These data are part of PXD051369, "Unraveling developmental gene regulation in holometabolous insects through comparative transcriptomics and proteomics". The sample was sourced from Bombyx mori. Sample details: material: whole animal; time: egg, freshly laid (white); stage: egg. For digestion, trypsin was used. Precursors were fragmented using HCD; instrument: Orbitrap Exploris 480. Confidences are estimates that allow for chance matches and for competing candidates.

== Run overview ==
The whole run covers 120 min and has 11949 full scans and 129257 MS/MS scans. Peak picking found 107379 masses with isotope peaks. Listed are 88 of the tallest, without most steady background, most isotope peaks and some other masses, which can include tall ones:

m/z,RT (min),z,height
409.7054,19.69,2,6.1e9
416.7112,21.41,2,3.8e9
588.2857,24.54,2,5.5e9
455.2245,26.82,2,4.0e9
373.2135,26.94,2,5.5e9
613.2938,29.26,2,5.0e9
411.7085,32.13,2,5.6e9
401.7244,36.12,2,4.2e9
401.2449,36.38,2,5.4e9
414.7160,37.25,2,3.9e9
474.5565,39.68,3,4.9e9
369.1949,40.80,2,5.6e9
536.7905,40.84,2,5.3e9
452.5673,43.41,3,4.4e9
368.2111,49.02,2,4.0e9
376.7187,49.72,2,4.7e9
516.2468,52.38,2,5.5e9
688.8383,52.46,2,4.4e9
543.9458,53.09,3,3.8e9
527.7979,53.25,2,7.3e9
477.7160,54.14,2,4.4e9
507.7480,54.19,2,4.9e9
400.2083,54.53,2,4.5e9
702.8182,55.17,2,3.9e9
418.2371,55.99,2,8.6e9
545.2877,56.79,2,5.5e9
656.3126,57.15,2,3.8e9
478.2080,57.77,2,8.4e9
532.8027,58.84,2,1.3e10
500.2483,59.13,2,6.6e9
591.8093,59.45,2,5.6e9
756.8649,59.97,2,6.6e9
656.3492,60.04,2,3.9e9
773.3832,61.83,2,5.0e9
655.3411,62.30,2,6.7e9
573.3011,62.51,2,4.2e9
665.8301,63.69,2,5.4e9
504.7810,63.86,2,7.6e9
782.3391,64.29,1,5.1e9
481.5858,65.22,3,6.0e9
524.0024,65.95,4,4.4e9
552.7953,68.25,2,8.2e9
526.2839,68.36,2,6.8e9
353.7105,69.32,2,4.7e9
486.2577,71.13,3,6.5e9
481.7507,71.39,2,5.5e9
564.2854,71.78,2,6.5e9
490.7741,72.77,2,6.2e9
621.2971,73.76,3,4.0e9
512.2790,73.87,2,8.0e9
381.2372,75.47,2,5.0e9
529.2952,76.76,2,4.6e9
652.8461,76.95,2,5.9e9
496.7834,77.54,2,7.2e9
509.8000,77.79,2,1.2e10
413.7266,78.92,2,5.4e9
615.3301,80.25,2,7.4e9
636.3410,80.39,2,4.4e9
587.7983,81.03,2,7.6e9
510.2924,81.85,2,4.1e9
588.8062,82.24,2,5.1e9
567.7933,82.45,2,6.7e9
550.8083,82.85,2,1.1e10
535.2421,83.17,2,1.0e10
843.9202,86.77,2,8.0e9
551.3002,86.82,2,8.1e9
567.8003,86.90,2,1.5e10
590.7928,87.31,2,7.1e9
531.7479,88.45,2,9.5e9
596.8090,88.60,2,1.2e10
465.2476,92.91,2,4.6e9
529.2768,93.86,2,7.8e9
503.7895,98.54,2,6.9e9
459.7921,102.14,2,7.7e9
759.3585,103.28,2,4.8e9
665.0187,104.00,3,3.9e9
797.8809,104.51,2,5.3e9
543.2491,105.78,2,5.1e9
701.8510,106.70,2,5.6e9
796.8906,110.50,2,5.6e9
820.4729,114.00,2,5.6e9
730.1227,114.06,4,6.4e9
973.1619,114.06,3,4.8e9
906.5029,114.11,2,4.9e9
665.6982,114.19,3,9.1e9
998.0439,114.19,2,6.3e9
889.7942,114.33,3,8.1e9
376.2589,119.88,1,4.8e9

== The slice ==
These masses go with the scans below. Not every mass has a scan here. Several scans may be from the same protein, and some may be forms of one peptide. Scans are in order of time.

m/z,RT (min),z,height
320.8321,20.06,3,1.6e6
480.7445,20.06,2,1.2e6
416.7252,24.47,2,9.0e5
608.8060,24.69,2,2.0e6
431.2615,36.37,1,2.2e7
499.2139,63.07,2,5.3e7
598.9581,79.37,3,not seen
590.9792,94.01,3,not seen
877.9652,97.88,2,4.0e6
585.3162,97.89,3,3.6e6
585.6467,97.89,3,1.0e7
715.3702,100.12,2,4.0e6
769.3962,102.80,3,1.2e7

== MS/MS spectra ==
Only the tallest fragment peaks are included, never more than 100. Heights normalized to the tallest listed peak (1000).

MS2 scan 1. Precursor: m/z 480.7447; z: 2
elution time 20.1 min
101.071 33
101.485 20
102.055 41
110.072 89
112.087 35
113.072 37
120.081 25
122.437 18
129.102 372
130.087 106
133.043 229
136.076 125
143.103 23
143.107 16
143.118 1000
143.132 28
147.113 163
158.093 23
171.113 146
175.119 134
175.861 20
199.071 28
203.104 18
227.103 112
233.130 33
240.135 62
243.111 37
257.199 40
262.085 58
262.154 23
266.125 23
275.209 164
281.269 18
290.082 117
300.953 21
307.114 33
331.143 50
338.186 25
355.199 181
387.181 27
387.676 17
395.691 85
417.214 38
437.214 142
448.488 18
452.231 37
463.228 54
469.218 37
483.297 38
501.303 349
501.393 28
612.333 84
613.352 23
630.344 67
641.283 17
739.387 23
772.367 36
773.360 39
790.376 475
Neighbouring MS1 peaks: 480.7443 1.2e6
First choice: GIC(cam)EPEKK
ID confidence: 0.99
Lower-ranked matches: none
From: CS domain-containing protein (101746199, A0A8R2ANE1)
Peak labels:
y1	147.113
y2	275.209
y4	501.303
y5	630.344
y6	790.376
y6^2	395.691
y7^2	452.231
b2	171.113
b3	331.143
y1-18	129.102
y1-17	130.087
y2-18	257.199
y4-18	483.297
y5-18	612.333
y6-18	772.367
y6-17	773.360
y6-17^2	387.181
a2	143.118
internal EP	227.103
internal C(cam)E-28	262.085
internal C(cam)E	290.082
internal PEK	355.199
Imm-E	102.055
Imm-C(cam)	133.043

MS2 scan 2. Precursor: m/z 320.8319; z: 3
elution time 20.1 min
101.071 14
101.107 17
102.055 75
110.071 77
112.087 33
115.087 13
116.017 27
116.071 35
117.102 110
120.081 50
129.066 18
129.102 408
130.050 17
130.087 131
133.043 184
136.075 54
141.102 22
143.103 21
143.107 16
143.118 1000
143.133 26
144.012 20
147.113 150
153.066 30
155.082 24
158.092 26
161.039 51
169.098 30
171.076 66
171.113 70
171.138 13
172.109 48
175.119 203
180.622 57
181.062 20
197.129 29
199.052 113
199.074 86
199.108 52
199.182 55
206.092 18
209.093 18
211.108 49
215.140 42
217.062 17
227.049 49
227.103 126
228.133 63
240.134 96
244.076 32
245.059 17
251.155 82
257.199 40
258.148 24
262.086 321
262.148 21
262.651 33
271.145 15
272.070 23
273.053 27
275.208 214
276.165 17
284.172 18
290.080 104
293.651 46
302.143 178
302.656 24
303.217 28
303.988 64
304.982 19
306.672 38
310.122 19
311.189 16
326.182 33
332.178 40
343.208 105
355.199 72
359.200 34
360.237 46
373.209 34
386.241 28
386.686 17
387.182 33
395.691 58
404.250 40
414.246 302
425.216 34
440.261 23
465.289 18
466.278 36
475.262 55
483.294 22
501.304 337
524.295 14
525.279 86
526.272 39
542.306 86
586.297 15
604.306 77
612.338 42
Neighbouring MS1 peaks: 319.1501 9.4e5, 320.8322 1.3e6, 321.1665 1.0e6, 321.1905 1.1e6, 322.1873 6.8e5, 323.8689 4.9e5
The same neutral mass as scan 1, in a different charge state and at about the same time. Shared peaks include scan 1's b2, y1, y2, y4 and y6^2.
First choice: GIC(cam)EPEKK
ID confidence: 0.98
Lower-ranked matches: none
From: CS domain-containing protein (101746199, A0A8R2ANE1)
Peak labels:
y1	147.113
y2	275.208
y3	404.250
y4	501.304
y4^2	251.155
y6^2	395.691
b2	171.113
y1-18	129.102
y1-17	130.087
y2-18	257.199
y3-18	386.241
y4-18	483.294
y5-18	612.338
y5-18^2	306.672
y6-18^2	386.686
y6-17^2	387.182
a2	143.118
internal PEK	355.199
Imm-K	101.107
Imm-E	102.055
Imm-C(cam)	133.043

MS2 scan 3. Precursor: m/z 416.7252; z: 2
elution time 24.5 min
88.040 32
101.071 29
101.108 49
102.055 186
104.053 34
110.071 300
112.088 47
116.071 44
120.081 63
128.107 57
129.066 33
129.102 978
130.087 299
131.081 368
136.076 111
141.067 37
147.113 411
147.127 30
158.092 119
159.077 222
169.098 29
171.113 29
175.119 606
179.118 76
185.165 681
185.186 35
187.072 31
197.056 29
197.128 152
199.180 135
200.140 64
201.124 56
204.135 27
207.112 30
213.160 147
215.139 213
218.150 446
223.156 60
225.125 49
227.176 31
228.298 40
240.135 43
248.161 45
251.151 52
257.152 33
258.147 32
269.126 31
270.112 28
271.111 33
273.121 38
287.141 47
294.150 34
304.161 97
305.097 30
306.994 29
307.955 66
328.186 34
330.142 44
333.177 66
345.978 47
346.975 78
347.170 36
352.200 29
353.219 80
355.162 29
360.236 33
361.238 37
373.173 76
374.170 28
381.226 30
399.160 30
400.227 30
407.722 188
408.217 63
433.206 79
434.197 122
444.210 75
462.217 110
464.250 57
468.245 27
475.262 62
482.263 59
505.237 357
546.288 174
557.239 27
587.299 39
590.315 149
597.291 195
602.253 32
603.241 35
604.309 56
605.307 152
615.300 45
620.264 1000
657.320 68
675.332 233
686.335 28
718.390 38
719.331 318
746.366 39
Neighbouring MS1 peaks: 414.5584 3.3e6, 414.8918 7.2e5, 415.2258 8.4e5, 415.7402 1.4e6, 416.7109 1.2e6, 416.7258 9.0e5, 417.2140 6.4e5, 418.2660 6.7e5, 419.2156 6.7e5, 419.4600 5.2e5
First choice: EKDIEAK
ID confidence: 0.95
Lower-ranked matches: none
From: AAA+ ATPase domain-containing protein (A0A8R2QWI5)
Peak labels:
y1	147.113
y2	218.150
y6^2	352.200
b2	258.147
b3	373.173
b5	615.300
b6	686.335
y1-18	129.102
y1-17	130.087
y2-18	200.140
y2-17	201.124
b2-18	240.135
b3-18	355.162
b4-18	468.245
b5-18	597.291
a1	102.055
parent-18^2	407.722
parent-17^2	408.217
Imm-D	88.040
Imm-K	101.108
Likely interfering peptide: SAELEER [z=2] - b2 159.077, y1 175.119, y2 304.161, y3 433.206, y4 546.288, y5 675.332, y6 746.366

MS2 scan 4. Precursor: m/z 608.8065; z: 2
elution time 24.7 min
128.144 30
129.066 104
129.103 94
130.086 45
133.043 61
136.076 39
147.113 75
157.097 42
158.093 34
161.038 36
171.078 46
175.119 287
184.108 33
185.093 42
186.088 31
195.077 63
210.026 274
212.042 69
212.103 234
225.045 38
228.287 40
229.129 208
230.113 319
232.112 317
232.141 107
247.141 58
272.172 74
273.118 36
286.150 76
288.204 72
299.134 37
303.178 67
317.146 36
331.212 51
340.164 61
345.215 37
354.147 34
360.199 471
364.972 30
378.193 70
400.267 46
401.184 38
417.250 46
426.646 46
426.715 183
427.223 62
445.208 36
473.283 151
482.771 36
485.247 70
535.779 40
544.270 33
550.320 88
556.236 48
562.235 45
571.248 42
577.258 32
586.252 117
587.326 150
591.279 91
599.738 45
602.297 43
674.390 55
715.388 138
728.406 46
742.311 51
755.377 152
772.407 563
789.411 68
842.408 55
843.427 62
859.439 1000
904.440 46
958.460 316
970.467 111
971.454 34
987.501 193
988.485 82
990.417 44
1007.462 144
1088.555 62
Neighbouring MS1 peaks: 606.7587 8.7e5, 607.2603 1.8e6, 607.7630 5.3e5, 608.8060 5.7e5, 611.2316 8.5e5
First choice: GATQSGQNLGAGR
ID confidence: 0.99
Lower-ranked matches: none
From: Transgelin (733016, Q1HPM4)
Peak labels:
y1	175.119
y2	232.141
y3	303.178
y4	360.199
y5	473.283
y6	587.326
y7	715.388
y8	772.407
y9	859.439
y10	987.501
y11	1088.555
b2	129.066
b3	230.113
b5	445.208
y1-17	158.093
y3-17	286.150
y8-17	755.377
y8-17^2	378.193
y9-17	842.408
y10-17	970.467
y10-18^2	485.247
b3-18	212.103
b4-18	340.164
internal GQ	186.088
internal QSG	273.118
internal TQS-18	299.134
internal TQS	317.146

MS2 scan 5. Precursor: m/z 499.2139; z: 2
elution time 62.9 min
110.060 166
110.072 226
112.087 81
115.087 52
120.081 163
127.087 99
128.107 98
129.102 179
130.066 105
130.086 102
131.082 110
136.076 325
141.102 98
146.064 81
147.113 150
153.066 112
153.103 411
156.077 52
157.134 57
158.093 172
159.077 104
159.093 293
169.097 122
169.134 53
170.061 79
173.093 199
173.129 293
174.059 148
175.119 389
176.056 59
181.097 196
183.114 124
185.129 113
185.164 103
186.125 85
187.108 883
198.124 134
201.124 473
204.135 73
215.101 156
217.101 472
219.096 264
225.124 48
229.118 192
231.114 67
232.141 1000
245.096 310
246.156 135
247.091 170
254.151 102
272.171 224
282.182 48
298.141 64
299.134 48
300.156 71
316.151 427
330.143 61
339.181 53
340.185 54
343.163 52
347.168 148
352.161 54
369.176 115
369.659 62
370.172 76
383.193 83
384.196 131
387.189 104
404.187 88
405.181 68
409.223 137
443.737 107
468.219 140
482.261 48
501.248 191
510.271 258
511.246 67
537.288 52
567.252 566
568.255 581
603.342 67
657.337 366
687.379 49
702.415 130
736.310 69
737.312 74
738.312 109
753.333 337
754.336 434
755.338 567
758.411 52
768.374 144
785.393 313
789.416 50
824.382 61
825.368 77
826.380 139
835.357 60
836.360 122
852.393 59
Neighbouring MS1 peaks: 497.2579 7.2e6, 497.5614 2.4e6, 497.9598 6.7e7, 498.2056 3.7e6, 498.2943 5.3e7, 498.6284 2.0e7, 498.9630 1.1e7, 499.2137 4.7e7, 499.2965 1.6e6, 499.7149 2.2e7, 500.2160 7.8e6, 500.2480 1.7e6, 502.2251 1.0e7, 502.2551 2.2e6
First choice: VTDDYDNR
ID confidence: 0.45
Lower-ranked matches: other (0.55)
From: AAA+ ATPase domain-containing protein (A0A8R2QWI5), if the peptide is right
Peak labels:
y1	175.119
y3	404.187
y4	567.252
b2	201.124
b3	316.151
y1-17	158.093
b2-18	183.114
b3-18	298.141
a2	173.129
Imm-R-17	112.087
Imm-Y	136.076

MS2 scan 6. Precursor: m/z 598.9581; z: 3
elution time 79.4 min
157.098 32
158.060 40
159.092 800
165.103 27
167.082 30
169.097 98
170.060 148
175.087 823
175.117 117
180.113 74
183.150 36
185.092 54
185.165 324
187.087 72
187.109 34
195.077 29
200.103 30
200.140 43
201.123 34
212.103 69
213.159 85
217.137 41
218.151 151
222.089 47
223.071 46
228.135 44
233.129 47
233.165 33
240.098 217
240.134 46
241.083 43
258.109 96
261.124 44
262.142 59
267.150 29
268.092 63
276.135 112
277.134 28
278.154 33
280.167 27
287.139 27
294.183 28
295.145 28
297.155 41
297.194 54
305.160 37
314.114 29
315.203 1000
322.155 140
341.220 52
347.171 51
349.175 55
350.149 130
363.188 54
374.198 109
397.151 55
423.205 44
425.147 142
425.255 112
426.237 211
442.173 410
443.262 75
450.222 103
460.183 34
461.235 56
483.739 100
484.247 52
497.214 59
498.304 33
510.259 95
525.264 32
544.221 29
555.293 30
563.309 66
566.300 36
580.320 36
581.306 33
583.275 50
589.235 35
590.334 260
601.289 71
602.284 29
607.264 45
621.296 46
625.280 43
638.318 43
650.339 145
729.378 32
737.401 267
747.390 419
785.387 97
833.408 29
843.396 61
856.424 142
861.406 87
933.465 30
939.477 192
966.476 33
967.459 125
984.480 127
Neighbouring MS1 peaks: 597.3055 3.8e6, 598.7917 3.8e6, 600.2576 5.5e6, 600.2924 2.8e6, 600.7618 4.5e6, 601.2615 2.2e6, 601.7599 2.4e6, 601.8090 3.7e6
First choice: EKVDEPYWPSLTSDK isolated at M+1
ID confidence: 0.99
Lower-ranked matches: none
From: CS domain-containing protein (101746199, A0A8R2ANE1)
Peak labels:
y2	262.142
y3	349.175
y3^2	175.087
y4	450.222
y5	563.309
y6	650.339
y7	747.390
y7^2	374.198
y8	933.465
b5	601.289
b7	861.406
y7-18	729.378
b2-18	240.134
b5-18	583.275
b7-18	843.396
a7	833.408
Imm-W	159.092

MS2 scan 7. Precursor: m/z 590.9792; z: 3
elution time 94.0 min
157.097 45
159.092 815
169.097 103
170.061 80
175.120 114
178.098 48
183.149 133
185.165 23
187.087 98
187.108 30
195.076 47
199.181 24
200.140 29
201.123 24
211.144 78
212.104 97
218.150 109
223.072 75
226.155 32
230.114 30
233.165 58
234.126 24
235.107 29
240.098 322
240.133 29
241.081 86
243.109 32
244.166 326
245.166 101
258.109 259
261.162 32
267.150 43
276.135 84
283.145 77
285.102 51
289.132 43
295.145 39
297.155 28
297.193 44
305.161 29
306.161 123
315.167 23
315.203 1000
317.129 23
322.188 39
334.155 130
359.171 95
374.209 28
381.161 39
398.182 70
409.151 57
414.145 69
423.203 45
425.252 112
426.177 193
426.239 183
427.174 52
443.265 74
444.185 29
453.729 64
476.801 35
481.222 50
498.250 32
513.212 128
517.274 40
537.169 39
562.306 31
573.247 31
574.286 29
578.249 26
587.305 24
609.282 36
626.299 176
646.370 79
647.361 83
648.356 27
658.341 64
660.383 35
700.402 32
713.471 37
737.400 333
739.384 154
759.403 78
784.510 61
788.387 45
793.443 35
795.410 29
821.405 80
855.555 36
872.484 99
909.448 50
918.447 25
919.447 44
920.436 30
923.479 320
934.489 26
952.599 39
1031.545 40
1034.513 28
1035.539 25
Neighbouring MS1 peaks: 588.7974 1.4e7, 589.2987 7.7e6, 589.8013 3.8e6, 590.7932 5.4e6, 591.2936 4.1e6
First choice: M(ox)HEVLIPLYAEVDPK isolated at M+1
ID confidence: 0.60
Lower-ranked matches: MH(ox)EVLIPLYAEVDPK isolated at M+1 (0.30)
Too few site-determining ions to place the modification firmly.
From: CS domain-containing protein (101746199, A0A8R2ANE1)
Peak labels (top candidate):
y2	244.166
y5	587.305
y6	658.341
y7	821.405
y8	934.489
y9	1031.545
b2	285.102
b3	414.145
b4	513.212
b5	626.299
b6	739.384
y2-18	226.155

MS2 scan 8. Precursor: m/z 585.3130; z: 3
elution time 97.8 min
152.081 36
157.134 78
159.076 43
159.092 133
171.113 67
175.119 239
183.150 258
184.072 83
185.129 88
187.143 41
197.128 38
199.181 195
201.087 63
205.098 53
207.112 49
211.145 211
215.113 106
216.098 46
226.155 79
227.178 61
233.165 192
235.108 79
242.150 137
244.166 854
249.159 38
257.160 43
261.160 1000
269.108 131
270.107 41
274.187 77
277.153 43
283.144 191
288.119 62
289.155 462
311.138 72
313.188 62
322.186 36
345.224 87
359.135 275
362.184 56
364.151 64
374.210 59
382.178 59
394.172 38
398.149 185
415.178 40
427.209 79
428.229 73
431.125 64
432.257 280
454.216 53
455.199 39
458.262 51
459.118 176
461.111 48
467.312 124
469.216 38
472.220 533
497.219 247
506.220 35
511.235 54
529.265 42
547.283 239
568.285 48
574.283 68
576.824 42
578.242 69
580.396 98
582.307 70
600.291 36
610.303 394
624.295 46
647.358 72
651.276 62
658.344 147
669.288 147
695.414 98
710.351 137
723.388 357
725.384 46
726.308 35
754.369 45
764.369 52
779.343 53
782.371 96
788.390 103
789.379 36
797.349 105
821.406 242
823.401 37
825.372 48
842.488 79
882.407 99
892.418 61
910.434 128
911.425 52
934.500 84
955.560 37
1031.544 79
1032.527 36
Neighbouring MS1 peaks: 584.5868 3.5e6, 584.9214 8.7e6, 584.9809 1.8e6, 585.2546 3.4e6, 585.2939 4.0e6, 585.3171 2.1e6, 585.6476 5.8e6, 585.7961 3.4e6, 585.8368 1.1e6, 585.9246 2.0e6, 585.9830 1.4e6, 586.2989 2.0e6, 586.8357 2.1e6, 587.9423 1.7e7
First choice: MHEVLIPLYAEVDPK
ID confidence: 0.99
Lower-ranked matches: none
From: CS domain-containing protein (101746199, A0A8R2ANE1)
Peak labels:
y2	244.166
y4	458.262
y6	658.344
y7	821.406
y9	1031.544
b2	269.108
b3	398.149
b4	497.219
b5	610.303
b6	723.388
y2-18	226.155
a5	582.307
internal YAE	364.151
internal PLY	374.210

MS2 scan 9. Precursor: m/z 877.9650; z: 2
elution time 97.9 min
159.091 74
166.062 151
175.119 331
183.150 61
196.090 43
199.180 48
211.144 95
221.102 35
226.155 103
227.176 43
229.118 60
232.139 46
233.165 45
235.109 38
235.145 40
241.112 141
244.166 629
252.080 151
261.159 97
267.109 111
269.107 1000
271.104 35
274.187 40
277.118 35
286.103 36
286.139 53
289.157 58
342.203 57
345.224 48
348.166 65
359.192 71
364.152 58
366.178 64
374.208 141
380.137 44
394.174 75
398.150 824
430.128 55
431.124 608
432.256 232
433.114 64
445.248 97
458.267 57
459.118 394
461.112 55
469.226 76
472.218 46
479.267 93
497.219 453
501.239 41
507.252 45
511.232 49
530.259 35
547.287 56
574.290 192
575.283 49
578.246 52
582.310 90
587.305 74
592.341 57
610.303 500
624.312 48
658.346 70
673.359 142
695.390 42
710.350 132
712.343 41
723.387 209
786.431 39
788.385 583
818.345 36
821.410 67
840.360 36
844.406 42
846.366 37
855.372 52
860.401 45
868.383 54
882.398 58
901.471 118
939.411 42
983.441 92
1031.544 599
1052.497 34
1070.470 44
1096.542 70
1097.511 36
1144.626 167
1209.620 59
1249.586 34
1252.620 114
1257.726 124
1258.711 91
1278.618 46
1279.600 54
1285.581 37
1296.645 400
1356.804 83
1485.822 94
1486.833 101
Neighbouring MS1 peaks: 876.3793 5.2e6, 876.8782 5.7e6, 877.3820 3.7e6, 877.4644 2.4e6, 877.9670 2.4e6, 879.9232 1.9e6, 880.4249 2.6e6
First choice: MHEVLIPLYAEVDPK isolated at M+1
ID confidence: 0.99
Lower-ranked matches: none
From: CS domain-containing protein (101746199, A0A8R2ANE1)
Peak labels:
y2	244.166
y3	359.192
y4	458.267
y5	587.305
y6	658.346
y7	821.410
y9	1031.544
y10	1144.626
y13	1485.822
b2	269.107
b3	398.150
b4	497.219
b5	610.303
b6	723.387
y2-18	226.155
b3-18	380.137
a2	241.112
a4	469.226
a5	582.310
a6	695.390
internal IP-28	183.150
internal LI-28	199.180
internal IP	211.144
internal LI	227.176
internal EV	229.118
internal YA	235.109
internal HE	267.109
internal EVL	342.203
internal HEV-18	348.166
internal YAE	364.152
internal HEV	366.178
internal PLY	374.208
internal PLYA	445.248
internal PLYAE	574.290
internal PLYAEV	673.359
y13 13C	1486.833

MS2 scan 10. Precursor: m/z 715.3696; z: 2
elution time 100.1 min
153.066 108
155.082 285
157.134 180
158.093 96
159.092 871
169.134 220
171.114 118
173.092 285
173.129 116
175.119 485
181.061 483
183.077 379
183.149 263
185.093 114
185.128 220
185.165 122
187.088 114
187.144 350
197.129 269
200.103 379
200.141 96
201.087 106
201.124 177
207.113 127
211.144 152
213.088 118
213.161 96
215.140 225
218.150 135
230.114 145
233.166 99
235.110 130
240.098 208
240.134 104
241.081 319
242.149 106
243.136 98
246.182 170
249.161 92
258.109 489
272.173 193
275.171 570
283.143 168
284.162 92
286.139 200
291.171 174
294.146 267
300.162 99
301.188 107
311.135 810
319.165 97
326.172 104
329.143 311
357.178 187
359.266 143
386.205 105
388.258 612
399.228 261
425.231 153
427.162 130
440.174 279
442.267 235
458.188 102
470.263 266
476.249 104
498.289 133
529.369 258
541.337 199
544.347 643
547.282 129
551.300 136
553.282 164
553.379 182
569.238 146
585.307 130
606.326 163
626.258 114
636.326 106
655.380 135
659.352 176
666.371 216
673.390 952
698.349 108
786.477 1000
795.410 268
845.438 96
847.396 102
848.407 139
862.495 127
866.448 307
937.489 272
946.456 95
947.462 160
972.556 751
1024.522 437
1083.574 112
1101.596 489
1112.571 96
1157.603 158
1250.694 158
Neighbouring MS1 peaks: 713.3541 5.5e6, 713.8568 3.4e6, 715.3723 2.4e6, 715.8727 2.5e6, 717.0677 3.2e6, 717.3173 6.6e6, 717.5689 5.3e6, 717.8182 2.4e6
First choice: EAQEWIEGVLGAK
ID confidence: 0.99
Lower-ranked matches: none
From: Transgelin (733016, Q1HPM4)
Peak labels:
y2	218.150
y3	275.171
y4	388.258
y6	544.347
y7	673.390
y8	786.477
y9	972.556
y10	1101.596
y10^2	551.300
b2	201.087
b3	329.143
b4	458.188
y2-18	200.141
y2-17	201.124
y7-18	655.380
y10-18	1083.574
y11-18^2	606.326
b2-18	183.077
b3-18	311.135
b4-18	440.174
b5-18	626.258
a2	173.092
internal LGA	242.149
internal EGV	286.139
Imm-W	159.092

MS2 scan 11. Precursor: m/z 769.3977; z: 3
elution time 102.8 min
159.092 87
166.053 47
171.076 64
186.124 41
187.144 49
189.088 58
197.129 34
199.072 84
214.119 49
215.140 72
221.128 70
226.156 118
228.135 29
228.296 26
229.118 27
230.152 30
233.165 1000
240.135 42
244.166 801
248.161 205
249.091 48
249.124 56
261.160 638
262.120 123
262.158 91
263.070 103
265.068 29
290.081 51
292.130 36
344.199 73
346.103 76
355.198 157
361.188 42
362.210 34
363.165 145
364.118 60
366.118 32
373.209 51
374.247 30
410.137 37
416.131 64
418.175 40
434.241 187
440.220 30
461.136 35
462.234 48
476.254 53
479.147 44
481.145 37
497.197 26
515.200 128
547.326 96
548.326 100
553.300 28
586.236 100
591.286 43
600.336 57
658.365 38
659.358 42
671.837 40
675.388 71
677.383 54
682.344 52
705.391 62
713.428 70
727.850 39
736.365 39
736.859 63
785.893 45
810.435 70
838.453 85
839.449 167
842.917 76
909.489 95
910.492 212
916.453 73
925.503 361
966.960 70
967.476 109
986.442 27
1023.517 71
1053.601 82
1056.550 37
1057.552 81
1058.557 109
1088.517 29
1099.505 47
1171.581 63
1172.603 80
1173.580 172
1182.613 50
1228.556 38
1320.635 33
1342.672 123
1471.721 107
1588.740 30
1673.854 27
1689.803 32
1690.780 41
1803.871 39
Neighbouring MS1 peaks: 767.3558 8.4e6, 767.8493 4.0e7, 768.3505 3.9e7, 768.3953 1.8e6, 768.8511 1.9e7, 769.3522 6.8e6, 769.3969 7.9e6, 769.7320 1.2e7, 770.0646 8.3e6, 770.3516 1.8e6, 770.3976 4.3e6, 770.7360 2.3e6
First choice: IFLTFNVEC(cam)EKPDINIEPK
ID confidence: 0.99
Lower-ranked matches: none
From: CS domain-containing protein (101746199, A0A8R2ANE1)
Peak labels:
y2	244.166
y3	373.209
y5	600.336
y6	713.428
y8	925.503
y9	1053.601
y11	1342.672
y11^2	671.837
y12	1471.721
y12^2	736.365
y13^2	785.893
y14^2	842.917
y15^2	916.453
y17^2	1023.517
b2	261.160
b3	374.247
y2-18	226.156
y3-18	355.198
y7-18	810.435
y12-17^2	727.850
b11-18^2	682.344
b14-17	1689.803
b15-17	1803.871
a2	233.165
internal NV-28	186.124
internal LT-28	187.144
internal LT-18	197.129
internal NV	214.119
internal LT	215.140
internal TF-28	221.128
internal IN	228.135
internal VE	229.118
internal TF	249.124
internal FN	262.120
internal EC(cam)	290.081
internal FLT-18	344.199
internal FNV	361.188
internal FLT	362.210
internal TFN	363.165
internal C(cam)EK	418.175
internal TFNV	462.234
internal LTFN	476.254
internal PDINI	553.300

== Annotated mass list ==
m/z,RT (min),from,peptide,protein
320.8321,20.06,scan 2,GIC(cam)EPEKK,CS domain-containing protein (A0A8R2ANE1)
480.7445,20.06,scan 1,GIC(cam)EPEKK,CS domain-containing protein (A0A8R2ANE1)
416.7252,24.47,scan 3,EKDIEAK,AAA+ ATPase domain-containing protein (A0A8R2QWI5)
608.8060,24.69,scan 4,GATQSGQNLGAGR,Transgelin (Q1HPM4)
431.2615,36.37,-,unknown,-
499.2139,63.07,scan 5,VTDDYDNR (only a guess),"AAA+ ATPase domain-containing protein (A0A8R2QWI5), if the peptide is right"
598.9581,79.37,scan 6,EKVDEPYWPSLTSDK isolated at M+1,CS domain-containing protein (A0A8R2ANE1)
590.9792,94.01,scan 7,M(ox)HEVLIPLYAEVDPK isolated at M+1 (site uncertain),CS domain-containing protein (A0A8R2ANE1)
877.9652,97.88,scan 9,MHEVLIPLYAEVDPK isolated at M+1,CS domain-containing protein (A0A8R2ANE1)
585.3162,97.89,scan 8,MHEVLIPLYAEVDPK,CS domain-containing protein (A0A8R2ANE1)
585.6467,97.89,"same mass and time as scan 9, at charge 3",MHEVLIPLYAEVDPK isolated at M+1,CS domain-containing protein (A0A8R2ANE1)
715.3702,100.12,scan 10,EAQEWIEGVLGAK,Transgelin (Q1HPM4)
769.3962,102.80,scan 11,IFLTFNVEC(cam)EKPDINIEPK,CS domain-containing protein (A0A8R2ANE1)

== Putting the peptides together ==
- Scans 1, 2, 6, 7, 8, 9 and 11: 4 peptides of CS domain-containing protein (101746199, A0A8R2ANE1). These scans cover residues 19-37, 43-65 and 83-97 of its 157 residues.
- Scans 4 and 10: 2 peptides of Transgelin (733016, Q1HPM4). These scans cover residues 22-34 and 166-178 of its 184 residues.